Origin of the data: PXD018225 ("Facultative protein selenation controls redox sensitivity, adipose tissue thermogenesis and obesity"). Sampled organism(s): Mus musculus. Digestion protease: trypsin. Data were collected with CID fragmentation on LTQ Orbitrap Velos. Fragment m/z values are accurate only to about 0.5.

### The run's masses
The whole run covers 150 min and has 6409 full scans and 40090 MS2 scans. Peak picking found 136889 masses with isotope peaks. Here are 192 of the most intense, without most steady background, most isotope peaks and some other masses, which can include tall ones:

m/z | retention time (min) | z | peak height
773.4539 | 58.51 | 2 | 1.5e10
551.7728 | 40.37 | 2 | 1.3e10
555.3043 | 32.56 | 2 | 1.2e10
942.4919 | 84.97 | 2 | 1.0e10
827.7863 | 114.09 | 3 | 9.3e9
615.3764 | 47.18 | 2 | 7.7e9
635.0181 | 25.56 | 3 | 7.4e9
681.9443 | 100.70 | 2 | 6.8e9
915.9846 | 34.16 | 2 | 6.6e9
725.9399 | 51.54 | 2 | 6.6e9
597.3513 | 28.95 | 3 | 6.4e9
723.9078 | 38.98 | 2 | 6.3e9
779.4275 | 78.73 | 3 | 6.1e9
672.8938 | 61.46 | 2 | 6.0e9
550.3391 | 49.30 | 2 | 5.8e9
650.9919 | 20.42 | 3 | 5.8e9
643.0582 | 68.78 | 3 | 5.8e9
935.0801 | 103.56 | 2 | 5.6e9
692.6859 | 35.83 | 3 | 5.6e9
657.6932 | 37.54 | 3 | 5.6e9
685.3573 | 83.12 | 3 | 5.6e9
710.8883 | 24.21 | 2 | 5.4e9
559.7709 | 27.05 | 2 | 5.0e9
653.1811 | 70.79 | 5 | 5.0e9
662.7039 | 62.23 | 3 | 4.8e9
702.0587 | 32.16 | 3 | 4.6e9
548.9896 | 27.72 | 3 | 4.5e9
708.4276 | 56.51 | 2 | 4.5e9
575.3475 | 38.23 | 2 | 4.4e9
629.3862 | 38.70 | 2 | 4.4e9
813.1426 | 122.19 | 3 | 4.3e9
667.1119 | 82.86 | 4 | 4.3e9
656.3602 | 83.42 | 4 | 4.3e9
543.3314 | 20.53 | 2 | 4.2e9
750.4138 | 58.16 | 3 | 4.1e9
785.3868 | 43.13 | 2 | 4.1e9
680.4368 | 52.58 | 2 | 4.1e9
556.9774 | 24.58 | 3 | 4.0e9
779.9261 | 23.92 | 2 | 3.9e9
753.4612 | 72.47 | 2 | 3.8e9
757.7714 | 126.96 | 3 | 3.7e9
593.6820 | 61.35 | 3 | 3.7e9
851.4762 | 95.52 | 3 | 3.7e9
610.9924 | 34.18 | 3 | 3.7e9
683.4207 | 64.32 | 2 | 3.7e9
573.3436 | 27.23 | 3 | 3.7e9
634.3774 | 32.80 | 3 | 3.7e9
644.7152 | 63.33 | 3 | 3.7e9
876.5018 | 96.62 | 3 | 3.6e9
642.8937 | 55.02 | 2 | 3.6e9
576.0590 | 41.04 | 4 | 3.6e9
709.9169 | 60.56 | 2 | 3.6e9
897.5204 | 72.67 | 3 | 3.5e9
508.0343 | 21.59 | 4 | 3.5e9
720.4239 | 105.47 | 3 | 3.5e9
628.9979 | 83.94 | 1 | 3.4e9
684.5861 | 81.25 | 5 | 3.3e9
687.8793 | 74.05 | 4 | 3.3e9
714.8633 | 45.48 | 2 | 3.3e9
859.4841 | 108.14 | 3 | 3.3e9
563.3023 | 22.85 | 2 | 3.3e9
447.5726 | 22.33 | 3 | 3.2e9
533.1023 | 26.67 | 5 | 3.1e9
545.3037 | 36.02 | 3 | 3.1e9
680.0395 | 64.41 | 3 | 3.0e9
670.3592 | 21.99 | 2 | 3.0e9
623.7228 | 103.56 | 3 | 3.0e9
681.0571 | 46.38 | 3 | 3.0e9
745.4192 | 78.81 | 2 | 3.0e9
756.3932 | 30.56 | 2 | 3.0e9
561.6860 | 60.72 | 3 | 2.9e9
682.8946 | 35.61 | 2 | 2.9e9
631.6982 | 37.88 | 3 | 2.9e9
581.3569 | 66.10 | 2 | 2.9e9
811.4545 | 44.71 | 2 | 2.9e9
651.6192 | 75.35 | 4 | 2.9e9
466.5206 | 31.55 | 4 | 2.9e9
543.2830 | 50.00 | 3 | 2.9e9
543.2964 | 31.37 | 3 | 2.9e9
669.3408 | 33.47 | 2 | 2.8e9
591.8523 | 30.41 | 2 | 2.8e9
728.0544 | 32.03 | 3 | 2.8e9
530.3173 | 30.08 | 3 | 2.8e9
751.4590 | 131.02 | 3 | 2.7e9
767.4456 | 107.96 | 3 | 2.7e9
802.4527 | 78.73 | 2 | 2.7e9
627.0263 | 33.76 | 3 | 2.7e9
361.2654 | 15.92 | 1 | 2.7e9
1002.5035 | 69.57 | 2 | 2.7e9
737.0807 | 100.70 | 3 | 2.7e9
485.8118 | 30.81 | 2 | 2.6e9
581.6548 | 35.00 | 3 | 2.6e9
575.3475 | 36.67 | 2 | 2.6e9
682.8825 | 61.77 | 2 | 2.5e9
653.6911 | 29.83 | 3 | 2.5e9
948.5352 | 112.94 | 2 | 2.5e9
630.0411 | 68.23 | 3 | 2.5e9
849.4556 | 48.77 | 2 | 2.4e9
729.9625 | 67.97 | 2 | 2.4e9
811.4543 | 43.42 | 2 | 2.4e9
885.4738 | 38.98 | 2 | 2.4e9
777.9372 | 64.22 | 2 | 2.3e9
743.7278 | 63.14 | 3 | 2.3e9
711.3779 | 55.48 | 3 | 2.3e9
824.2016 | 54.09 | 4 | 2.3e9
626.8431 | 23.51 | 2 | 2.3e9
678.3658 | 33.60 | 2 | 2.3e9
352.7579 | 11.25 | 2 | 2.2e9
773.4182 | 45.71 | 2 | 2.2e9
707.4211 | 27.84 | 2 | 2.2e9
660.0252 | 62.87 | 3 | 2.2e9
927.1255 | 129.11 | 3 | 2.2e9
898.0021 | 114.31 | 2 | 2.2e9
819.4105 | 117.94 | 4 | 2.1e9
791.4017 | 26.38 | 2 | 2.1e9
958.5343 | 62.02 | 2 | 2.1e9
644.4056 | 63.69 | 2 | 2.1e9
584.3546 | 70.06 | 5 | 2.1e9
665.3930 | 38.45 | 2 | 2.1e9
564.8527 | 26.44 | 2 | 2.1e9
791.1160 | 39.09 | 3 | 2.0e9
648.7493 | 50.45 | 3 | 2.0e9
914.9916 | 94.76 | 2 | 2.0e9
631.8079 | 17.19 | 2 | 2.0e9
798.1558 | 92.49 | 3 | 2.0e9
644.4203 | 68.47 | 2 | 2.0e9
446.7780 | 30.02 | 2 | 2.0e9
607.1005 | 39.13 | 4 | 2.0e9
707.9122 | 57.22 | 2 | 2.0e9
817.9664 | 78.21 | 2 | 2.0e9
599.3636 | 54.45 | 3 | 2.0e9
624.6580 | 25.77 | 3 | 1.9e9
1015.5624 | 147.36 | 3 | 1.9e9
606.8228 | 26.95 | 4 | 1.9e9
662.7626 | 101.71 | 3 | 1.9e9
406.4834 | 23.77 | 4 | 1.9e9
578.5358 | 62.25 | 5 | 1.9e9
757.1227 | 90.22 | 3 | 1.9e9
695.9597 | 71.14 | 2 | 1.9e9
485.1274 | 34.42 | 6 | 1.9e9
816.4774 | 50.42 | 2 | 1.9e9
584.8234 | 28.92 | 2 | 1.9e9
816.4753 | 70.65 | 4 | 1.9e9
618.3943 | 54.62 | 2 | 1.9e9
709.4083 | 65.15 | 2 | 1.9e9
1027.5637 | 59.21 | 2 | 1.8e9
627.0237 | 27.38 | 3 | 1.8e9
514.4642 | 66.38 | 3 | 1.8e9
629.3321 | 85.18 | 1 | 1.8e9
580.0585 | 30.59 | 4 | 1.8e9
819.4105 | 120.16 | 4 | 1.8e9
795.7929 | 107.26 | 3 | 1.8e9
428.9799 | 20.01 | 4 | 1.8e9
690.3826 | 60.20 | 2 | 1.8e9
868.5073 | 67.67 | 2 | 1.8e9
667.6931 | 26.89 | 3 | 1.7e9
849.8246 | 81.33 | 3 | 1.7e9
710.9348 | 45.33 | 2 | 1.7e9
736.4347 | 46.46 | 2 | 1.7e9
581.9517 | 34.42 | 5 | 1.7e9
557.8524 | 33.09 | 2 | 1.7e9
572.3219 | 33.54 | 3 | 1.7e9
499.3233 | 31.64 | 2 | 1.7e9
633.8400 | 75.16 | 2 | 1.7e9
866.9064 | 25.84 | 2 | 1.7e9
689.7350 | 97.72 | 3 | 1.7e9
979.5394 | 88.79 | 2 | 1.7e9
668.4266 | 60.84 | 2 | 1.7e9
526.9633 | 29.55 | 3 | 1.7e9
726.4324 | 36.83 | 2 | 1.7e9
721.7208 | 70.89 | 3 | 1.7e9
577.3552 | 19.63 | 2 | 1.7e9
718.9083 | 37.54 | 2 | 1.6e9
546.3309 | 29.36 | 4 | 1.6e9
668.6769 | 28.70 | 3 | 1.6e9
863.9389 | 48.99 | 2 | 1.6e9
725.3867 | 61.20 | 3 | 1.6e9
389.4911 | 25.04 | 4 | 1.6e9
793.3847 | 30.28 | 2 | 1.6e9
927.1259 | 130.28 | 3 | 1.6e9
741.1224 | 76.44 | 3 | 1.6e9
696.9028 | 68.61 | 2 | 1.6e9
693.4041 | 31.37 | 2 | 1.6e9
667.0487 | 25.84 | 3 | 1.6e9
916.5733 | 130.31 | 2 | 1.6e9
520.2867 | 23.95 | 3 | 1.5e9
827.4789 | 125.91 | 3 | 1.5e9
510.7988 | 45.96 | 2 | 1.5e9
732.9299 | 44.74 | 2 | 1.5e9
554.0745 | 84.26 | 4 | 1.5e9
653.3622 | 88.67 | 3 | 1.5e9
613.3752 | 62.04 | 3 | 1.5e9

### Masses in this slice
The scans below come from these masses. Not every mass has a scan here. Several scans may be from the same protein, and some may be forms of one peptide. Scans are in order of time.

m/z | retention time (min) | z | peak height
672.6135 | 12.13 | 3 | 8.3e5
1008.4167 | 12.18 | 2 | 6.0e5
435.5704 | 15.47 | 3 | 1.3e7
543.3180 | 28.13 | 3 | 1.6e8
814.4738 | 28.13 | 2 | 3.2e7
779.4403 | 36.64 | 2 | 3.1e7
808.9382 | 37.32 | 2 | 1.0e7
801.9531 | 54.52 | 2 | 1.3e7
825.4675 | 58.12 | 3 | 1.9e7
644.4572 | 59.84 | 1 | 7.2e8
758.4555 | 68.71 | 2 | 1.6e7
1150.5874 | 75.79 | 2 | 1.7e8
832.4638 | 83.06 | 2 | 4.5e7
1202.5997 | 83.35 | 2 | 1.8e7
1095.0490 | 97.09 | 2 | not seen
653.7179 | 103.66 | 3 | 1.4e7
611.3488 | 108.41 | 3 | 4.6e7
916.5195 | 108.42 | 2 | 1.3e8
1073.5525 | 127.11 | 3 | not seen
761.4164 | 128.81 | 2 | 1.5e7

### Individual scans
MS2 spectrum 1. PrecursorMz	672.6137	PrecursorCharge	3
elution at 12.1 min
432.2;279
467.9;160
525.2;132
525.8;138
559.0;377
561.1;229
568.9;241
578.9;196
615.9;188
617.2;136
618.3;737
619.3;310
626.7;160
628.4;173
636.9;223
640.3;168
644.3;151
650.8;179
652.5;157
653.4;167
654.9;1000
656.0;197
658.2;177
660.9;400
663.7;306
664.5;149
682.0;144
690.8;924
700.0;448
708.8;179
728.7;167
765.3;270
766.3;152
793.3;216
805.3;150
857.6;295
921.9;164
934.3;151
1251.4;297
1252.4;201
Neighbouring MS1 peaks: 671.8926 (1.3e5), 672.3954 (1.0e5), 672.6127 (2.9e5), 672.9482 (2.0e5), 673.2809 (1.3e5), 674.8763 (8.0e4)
Assigned peaks:
  618.3 y5
  765.3 y6 +F
  663.7 y11²⁺
  805.3 b5
  934.3 b6 +E
  525.2 b7²⁺ +D
  568.9 b8²⁺ +S
  1251.4 b9 +D
  626.7 b9²⁺
  700.0 b10²⁺ +F
  857.6 b13²⁺ +GEE
  654.9 y11-H2O²⁺
  617.2 b9-H2O²⁺
  690.8 b10-H2O²⁺
  432.2 y3 or b2
  561.1 y4 or b3
  728.7 y12²⁺ or b11²⁺
  619.3 y5 13C
  766.3 y6 13C
  1252.4 b9 13C
Possible identities:
#1 (+229.16)-SDEEDEDSDFGEEQR (prob. 99%)
From: Glycerol-3-phosphate acyltransferase 1, mitochondrial (Gpam, Q61586)

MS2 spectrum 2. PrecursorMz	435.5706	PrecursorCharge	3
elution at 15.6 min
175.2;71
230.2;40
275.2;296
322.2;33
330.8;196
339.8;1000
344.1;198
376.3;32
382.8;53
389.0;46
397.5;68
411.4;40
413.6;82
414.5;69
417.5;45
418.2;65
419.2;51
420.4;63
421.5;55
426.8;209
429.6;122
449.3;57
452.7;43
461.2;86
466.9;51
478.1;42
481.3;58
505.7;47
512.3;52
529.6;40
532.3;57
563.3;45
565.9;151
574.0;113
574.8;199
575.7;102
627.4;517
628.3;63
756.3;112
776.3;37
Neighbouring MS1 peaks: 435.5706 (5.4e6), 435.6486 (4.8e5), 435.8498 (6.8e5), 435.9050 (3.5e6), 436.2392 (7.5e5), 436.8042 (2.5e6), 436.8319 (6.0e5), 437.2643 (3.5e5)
Assigned peaks:
  175.2 y1 +R
  478.1 y3 +FR
  275.2 y4²⁺ +A
  339.8 y5²⁺ +E
  481.3 y8²⁺ +PAD
  344.1 b1 +(+229.16)-N
  512.3 b3 +PA
  627.4 b4 +D
  756.3 b5 +E
  565.9 b8²⁺ +AFR
  461.2 y3-NH3
  330.8 y5-H2O²⁺
  429.6 parent-H2O³⁺
  628.3 b4 13C
Possible identities:
#1 (+229.16)-NPADEAFRR (prob. 99%)
From: Glycerol-3-phosphate acyltransferase 1, mitochondrial (Gpam, Q61586)

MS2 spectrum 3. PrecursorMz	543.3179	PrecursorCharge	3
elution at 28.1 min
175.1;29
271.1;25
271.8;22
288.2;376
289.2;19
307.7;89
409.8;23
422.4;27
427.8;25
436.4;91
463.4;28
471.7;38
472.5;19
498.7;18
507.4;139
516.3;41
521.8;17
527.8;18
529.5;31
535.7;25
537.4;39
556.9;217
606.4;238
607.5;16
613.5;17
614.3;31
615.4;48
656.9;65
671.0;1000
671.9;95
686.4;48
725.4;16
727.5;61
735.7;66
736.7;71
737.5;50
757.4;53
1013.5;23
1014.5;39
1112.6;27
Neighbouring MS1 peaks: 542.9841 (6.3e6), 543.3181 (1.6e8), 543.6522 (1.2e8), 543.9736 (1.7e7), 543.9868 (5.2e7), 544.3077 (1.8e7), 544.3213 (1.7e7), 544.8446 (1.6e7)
Assigned peaks:
  175.1 y1 +R
  288.2 y2 +L
  516.3 y4 +VE
  615.4 y5 +V
  686.4 y6 +A
  757.4 y7 +A
  1014.5 y9 +QE
  614.3 b3 +(+229.16)-LRD
  307.7 b3²⁺
  436.4 b5²⁺ +QE
  471.7 b6²⁺ +A
  1013.5 b7 +A
  507.4 b7²⁺
  1112.6 b8 +V
  556.9 b8²⁺
  606.4 b9²⁺ +V
  671.0 b10²⁺ +E
  727.5 b11²⁺ +L
  271.1 y2-NH3
  537.4 parent-H2O³⁺
Possible identities:
#1 (+229.16)-LRDQEAAVVELR (prob. 99%)
From: G0/G1 switch protein 2 (G0s2, Q61585)

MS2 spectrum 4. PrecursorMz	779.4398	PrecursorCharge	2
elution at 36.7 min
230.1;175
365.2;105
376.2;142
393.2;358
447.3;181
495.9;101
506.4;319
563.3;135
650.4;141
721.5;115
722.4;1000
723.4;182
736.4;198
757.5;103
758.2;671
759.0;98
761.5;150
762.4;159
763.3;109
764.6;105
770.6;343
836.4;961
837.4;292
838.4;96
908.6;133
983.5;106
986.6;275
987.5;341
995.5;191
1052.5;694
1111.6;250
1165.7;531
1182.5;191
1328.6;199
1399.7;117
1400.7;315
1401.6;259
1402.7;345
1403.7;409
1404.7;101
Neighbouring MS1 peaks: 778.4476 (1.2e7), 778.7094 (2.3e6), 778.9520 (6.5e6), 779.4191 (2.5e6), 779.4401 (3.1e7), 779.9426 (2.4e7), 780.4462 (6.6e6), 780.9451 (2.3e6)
Assigned peaks:
  376.2 y1 +K(+229.16)
  447.3 y2 +A
  722.4 y4 +FQ
  837.4 y5 +D
  908.6 y6 +A
  995.5 y7 +S
  1052.5 y8 +G
  1165.7 y9 +L
  393.2 b1 +(+229.16)-Y
  506.4 b2 +L
  563.3 b3 +G
  650.4 b4 +S
  721.5 b5 +A
  836.4 b6 +D
  983.5 b7 +F
  1111.6 b8 +Q
  1182.5 b9 +A
  365.2 a1
  770.6 parent-H2O²⁺
  723.4 y4 13C
  838.4 y5 13C
Possible identities:
#1 (+229.16)-YLGSADFQAK(+229.16) (prob. 99%)
From: G-protein coupled receptor 176 (Gpr176, Q80WT4)

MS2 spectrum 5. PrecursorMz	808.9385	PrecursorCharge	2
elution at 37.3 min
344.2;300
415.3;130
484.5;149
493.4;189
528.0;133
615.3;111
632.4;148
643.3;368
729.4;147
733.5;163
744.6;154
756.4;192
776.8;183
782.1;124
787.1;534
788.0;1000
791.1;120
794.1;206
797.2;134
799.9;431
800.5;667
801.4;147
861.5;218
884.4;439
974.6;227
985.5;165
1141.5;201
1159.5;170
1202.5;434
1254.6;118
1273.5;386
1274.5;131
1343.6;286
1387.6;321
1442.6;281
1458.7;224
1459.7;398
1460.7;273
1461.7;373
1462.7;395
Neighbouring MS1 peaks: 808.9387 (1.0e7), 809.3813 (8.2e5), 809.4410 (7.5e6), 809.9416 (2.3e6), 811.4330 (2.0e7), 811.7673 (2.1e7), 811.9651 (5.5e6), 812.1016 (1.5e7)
Assigned peaks:
  632.4 y6
  733.5 y7 +T
  861.5 y8 +Q
  974.6 y9 +L
  1202.5 y10 +C(+125.05)
  1273.5 y11 +A
  344.2 b1 +(+229.16)-N
  415.3 b2 +A
  643.3 b3 +C(+125.05)
  756.4 b4 +L
  884.4 b5 +Q
  985.5 b6 +T
  1159.5 b8 +SS
  1343.6 b10 +LA
  1442.6 b11 +V
  1141.5 b8-H2O
  1254.6 b9-H2O
  615.3 a3
  799.9 parent-H2O²⁺
  1274.5 y11 13C
Possible identities:
#1 (+229.16)-NAC(+125.05)LQTSSLAVR (prob. 99%)
From: SCY1-like protein 2 (Scyl2, Q8CFE4)

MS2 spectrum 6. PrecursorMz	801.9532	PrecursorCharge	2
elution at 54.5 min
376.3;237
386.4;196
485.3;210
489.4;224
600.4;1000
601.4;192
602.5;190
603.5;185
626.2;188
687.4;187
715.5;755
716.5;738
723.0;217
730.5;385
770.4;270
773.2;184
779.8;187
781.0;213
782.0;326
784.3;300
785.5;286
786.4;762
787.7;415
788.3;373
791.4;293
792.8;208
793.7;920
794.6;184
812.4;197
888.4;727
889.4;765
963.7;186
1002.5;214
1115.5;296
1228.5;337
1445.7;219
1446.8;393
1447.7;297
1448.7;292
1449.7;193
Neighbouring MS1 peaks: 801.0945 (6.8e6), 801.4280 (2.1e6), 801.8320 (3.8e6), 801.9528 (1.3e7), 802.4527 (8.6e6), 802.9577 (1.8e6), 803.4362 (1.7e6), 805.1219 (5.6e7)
Assigned peaks:
  376.3 y1 +K(+229.16)
  489.4 y2 +L
  602.5 y3 +L
  715.5 y4 +I
  888.4 b6
  792.8 parent-H2O²⁺
Possible identities:
#1 (+229.16)-NC(+125.05)GSGDILLK(+229.16) (prob. 99%)
From: Protein Njmu-R1 (Q9CYI0)

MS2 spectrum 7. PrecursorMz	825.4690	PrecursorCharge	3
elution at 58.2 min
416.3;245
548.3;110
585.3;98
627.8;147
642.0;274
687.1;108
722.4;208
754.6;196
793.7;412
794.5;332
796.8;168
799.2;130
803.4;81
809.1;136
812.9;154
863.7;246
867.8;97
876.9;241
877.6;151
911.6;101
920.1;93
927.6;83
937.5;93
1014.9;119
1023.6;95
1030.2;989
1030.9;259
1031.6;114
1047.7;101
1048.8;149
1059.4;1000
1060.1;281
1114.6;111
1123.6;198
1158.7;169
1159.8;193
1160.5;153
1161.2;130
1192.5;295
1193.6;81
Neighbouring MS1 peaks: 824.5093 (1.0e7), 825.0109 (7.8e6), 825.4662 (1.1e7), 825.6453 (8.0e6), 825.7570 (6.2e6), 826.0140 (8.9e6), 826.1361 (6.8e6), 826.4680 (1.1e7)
Assigned peaks:
  722.4 y5
  1192.5 y9
  1030.2 y15²⁺
  416.3 b1 +(+229.16)-W
  585.3 b6²⁺
  642.0 b7²⁺ +L
  876.9 b11²⁺
  1014.9 b14²⁺ +SST
  911.6 b12-H2O²⁺
  548.3 y3 or y8²⁺
  1193.6 y9 13C
Possible identities:
#1 (+229.16)-WPGLEK(+229.16)LPEEDSSTAK(+229.16) (prob. 99%)
From: Molybdenum cofactor biosynthesis protein 1 (Mocs1, Q5RKZ7)

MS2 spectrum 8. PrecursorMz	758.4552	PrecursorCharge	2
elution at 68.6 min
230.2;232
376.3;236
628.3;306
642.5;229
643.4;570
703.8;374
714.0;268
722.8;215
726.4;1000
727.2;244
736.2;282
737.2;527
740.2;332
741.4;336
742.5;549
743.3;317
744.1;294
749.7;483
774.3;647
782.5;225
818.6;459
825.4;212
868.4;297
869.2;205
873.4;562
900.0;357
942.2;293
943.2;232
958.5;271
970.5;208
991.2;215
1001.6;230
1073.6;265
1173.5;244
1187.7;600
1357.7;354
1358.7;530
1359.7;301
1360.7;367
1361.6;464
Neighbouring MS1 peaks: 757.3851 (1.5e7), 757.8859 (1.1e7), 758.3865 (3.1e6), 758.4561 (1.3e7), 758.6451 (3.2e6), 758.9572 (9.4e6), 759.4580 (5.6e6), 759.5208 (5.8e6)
Assigned peaks:
  376.3 y1 +K(+229.16)
  774.3 y4 +C(+125.05)LG
  873.4 y5 +V
  1073.6 y7 +SL
  1187.7 y8 +N
  643.4 b4
  742.5 b5 +V
  970.5 b6 +C(+125.05)
  749.7 parent-H2O²⁺
  743.3 b5 13C
Possible identities:
#1 (+229.16)-VNSLVC(+125.05)LGK(+229.16) (prob. 99%)
From: SCY1-like protein 2 (Scyl2, Q8CFE4)

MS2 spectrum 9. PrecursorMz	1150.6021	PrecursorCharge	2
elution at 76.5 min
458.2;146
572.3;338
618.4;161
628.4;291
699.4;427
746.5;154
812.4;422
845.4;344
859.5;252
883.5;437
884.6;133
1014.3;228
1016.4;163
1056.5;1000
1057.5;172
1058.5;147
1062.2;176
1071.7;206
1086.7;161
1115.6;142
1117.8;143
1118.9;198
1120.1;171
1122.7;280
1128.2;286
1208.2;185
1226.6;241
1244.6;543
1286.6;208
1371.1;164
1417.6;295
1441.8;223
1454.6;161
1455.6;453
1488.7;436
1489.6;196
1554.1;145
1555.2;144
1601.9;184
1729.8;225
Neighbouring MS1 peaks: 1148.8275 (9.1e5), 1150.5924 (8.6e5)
Assigned peaks:
  859.5 y7
  458.2 b1 +(+229.16)-C(+125.05)
  746.5 b5
  1441.8 b13
  812.4 y16-H2O²⁺
  1016.4 a9
Possible identities:
#1 (+229.16)-C(+125.05)SGGSAGGLGNLISQEQLVR (prob. 60%)
From: Glycerol-3-phosphate acyltransferase 1, mitochondrial (Gpam, Q61586), if the peptide is right

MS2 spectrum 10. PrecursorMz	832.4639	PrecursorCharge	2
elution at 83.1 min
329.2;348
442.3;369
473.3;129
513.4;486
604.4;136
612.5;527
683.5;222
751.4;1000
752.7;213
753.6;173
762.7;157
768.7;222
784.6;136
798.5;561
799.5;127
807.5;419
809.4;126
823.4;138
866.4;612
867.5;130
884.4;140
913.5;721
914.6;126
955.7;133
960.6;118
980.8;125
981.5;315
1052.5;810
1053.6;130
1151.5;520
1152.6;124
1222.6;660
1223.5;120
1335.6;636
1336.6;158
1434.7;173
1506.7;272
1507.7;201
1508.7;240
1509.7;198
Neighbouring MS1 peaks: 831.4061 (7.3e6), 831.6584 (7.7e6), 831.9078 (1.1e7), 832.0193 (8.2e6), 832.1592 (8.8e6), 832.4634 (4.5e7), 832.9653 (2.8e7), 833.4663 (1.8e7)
Assigned peaks:
  604.4 y2 +C(+125.05)K(+229.16)
  751.4 y3 +F
  866.4 y4 +D
  981.5 y5 +D
  1052.5 y6 +A
  1151.5 y7 +V
  1222.6 y8 +A
  1335.6 y9 +I
  329.2 b1 +(+229.16)-V
  442.3 b2 +I
  513.4 b3 +A
  612.5 b4 +V
  683.5 b5 +A
  798.5 b6 +D
  913.5 b7 +D
  823.4 parent-H2O²⁺
  799.5 b6 13C
  867.5 y4 13C
  914.6 b7 13C
  1053.6 y6 13C
  1152.6 y7 13C
  1223.5 y8 13C
  1336.6 y9 13C
Possible identities:
#1 (+229.16)-VIAVADDFC(+125.05)K(+229.16) (prob. 99%)
From: Echinoderm microtubule-associated protein-like 4 (Eml4, Q3UMY5)

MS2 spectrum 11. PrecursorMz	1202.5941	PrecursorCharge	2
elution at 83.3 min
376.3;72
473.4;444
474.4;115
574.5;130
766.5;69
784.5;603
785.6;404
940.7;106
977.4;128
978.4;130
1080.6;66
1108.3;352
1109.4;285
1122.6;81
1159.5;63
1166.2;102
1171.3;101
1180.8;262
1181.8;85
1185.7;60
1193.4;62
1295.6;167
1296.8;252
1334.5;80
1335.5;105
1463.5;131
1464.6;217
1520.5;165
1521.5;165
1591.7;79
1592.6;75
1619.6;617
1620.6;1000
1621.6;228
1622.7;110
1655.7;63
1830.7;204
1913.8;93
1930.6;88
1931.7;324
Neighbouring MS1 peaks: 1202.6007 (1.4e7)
Assigned peaks:
  376.3 y1 +K(+229.16)
  473.4 y2 +P
  574.5 y3 +T
  784.5 y5 +PL
  940.7 y7 +GV
  1295.6 y10 +PEE
  978.4 b4
  1335.5 b7 +MPE
  1464.6 b8 +E
  1620.6 b10 +GV
  1830.7 b12 +PL
  1931.7 b13 +T
  766.5 y5-H2O
  1913.8 b13-H2O
  1193.4 parent-H2O²⁺
  474.4 y2 13C
  1621.6 b10 13C
Possible identities:
#1 (+229.16)-C(+125.05)Q(+0.98)YC(+125.05)MPEEGVPLTPK(+229.16) (prob. 70%)
From: Molybdenum cofactor biosynthesis protein 1 (Mocs1, Q5RKZ7), if the peptide is right

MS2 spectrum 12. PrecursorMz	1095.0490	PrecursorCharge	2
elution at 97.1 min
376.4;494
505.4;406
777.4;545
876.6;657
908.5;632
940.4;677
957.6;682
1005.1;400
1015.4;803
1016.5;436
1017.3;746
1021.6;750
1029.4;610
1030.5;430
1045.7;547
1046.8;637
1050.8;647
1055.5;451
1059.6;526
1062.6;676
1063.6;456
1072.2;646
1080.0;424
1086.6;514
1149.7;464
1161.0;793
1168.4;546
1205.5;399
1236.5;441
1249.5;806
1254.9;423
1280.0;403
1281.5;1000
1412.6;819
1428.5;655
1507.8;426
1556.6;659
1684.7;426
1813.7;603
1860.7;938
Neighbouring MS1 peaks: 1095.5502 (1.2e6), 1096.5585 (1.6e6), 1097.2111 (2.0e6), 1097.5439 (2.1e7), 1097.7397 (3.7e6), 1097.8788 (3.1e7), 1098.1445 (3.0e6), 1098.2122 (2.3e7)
Assigned peaks:
  376.4 y1 +K(+229.16)
  505.4 y2 +E
  908.5 y5 +FQQ
  1021.6 y6 +L
  1249.5 y7 +C(+125.05)
  1412.6 y8 +Y
  1860.7 y11 +GC(+125.05)Y
  777.4 b4
  940.4 b5 +Y
  1168.4 b6 +C(+125.05)
  1281.5 b7 +L
  1428.5 b8 +F
  1556.6 b9 +Q
  1684.7 b10 +Q
  1813.7 b11 +E
Possible identities:
#1 (+229.16)-VGC(+125.05)YYC(+125.05)LFQQEK(+229.16) (prob. 99%)
From: Protein Njmu-R1 (Q9CYI0)

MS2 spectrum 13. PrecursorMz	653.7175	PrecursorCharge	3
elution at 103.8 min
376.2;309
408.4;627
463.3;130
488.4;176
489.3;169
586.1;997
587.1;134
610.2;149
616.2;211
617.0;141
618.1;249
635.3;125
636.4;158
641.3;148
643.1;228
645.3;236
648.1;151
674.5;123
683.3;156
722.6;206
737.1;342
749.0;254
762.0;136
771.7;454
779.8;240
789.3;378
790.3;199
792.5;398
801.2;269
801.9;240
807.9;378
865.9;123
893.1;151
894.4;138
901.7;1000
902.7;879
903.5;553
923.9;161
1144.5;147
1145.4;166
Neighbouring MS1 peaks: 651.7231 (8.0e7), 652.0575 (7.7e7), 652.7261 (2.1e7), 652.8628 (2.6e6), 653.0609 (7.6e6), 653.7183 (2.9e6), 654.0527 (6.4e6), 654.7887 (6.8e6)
Assigned peaks:
  376.2 y1 +K(+229.16)
  645.3 y3 +IR
  408.4 y5²⁺ +GL
  586.1 y8²⁺ +IIE
  801.2 y11²⁺ +EWD
  488.4 b2 +(+229.16)-EE
  674.5 b3 +W
  789.3 b4 +D
  1144.5 b7 +IIE
  792.5 b11²⁺
  790.3 b4 13C
Possible identities:
#1 (+229.16)-EEWDIIEGLIRK(+229.16) (prob. 99%)
From: 2,4-dienoyl-CoA reductase [(3E)-enoyl-CoA-producing], mitochondrial (Decr1, Q9CQ62)

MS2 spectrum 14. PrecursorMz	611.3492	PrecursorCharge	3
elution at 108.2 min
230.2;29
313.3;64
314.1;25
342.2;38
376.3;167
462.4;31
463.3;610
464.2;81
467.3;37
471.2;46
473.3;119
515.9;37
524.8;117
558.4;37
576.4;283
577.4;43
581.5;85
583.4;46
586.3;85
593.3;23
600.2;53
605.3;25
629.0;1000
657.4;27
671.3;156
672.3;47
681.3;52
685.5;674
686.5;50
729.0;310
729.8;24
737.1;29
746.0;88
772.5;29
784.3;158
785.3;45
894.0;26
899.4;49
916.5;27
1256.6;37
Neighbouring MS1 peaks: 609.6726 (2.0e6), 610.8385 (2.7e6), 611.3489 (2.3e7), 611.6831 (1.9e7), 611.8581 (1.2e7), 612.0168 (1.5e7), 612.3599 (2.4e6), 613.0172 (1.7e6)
Assigned peaks:
  376.3 y1 +K(+229.16)
  463.3 y2 +S
  576.4 y3 +L
  467.3 y4²⁺ +K(+229.16)
  524.8 y5²⁺ +D
  581.5 y6²⁺ +I
  681.3 y8²⁺ +EA
  746.0 y9²⁺ +E
  342.2 b2 +C(+125.05)I
  471.2 b3 +E
  600.2 b4 +E
  671.3 b5 +A
  784.3 b6 +I
  899.4 b7 +D
  1256.6 b8 +K(+229.16)
  629.0 b8²⁺
  685.5 b9²⁺ +L
  729.0 b10²⁺ +S
  558.4 y3-H2O
  515.9 y5-H2O²⁺
  737.1 y9-H2O²⁺
  605.3 parent-H2O³⁺
  464.2 y2 13C
  577.4 y3 13C
  672.3 b5 13C
  785.3 b6 13C
Possible identities:
#1 C(+125.05)IEEAIDK(+229.16)LSK(+229.16) (prob. 99%)
From: Glutamine synthetase (Glul, P15105)

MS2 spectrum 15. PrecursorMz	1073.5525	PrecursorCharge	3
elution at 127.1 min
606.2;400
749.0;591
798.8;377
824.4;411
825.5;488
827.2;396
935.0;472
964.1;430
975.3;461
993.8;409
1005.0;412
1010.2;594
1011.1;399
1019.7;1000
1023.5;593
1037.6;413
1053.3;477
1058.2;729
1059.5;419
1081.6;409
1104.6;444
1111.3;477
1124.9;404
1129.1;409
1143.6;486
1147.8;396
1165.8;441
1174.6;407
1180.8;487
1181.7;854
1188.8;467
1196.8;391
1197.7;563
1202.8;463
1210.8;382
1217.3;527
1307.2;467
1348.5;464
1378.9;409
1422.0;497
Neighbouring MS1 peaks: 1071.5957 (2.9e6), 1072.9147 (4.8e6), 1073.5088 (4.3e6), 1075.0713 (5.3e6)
Assigned peaks: no assignments
Possible identities: none found

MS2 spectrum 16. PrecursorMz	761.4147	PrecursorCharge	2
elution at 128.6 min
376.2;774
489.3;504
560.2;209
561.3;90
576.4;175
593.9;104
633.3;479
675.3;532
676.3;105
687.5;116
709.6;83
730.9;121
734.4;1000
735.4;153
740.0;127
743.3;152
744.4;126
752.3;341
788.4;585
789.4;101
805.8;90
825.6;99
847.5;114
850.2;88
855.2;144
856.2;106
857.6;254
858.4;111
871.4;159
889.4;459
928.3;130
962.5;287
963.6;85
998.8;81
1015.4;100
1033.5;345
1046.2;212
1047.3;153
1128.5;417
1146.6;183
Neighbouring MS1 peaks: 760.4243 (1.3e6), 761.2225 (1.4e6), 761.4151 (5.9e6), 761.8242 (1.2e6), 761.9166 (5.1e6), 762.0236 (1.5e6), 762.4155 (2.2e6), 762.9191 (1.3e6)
Assigned peaks:
  376.2 y1 +K(+229.16)
  576.4 y3 +SL
  633.3 y4 +G
  734.4 y5 +T
  847.5 y6 +I
  962.5 y7 +D
  1033.5 y8 +A
  1146.6 y9 +I
  560.2 b4
  675.3 b5 +D
  788.4 b6 +I
  889.4 b7 +T
  871.4 b7-H2O
  1015.4 b9-H2O
  1128.5 b10-H2O
  489.3 y2 or b3
  752.3 parent-H2O²⁺
  561.3 b4 13C
  676.3 b5 13C
  735.4 y5 13C
  789.4 b6 13C
  963.6 y7 13C
Possible identities:
#1 C(+125.05)FIADITGSLK(+229.16) (prob. 99%)
From: GTP-binding protein 8 (Gtpbp8, Q9CY28)

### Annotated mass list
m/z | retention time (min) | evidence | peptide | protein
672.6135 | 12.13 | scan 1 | (+229.16)-SDEEDEDSDFGEEQR | Gpam
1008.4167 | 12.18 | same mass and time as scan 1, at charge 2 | (+229.16)-SDEEDEDSDFGEEQR | Gpam
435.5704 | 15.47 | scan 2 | (+229.16)-NPADEAFRR | Gpam
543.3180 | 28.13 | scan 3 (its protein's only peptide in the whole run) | (+229.16)-LRDQEAAVVELR | G0s2 (rests on one peptide)
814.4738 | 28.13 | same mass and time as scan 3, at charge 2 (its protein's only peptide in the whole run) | (+229.16)-LRDQEAAVVELR | G0s2 (rests on one peptide)
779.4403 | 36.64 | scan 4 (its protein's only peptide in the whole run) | (+229.16)-YLGSADFQAK(+229.16) | Gpr176 (rests on one peptide)
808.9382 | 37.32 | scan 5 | (+229.16)-NAC(+125.05)LQTSSLAVR | Scyl2
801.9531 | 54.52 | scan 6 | (+229.16)-NC(+125.05)GSGDILLK(+229.16) | Protein Njmu-R1 (Q9CYI0)
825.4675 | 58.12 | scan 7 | (+229.16)-WPGLEK(+229.16)LPEEDSSTAK(+229.16) | Mocs1
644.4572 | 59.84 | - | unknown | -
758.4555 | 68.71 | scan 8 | (+229.16)-VNSLVC(+125.05)LGK(+229.16) | Scyl2
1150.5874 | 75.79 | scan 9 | (+229.16)-C(+125.05)SGGSAGGLGNLISQEQLVR (uncertain) | Gpam, if the peptide is right
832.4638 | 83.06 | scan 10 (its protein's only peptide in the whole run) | (+229.16)-VIAVADDFC(+125.05)K(+229.16) | Eml4 (rests on one peptide)
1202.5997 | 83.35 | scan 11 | (+229.16)-C(+125.05)Q(+0.98)YC(+125.05)MPEEGVPLTPK(+229.16) (uncertain) | Mocs1, if the peptide is right
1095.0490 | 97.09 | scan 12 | (+229.16)-VGC(+125.05)YYC(+125.05)LFQQEK(+229.16) | Protein Njmu-R1 (Q9CYI0)
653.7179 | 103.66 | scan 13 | (+229.16)-EEWDIIEGLIRK(+229.16) | Decr1
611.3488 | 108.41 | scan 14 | C(+125.05)IEEAIDK(+229.16)LSK(+229.16) | Glul
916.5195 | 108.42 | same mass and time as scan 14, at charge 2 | C(+125.05)IEEAIDK(+229.16)LSK(+229.16) | Glul
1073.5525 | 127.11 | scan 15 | unknown | -
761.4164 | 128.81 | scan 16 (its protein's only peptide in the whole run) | C(+125.05)FIADITGSLK(+229.16) | Gtpbp8 (rests on one peptide)

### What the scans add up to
- Scans 1 and 2: 2 peptides of Glycerol-3-phosphate acyltransferase 1, mitochondrial (Gpam, Q61586). These scans cover residues 454-462 and 687-701 of its 827 residues. Scan 9 may belong here too.
- Scans 5 and 8: 2 peptides of SCY1-like protein 2 (Scyl2, Q8CFE4). These scans cover residues 494-514 of its 930 residues.
- Scans 6 and 12: 2 peptides of Protein Njmu-R1 (Q9CYI0). These scans cover residues 122-133 and 356-365 of its 393 residues.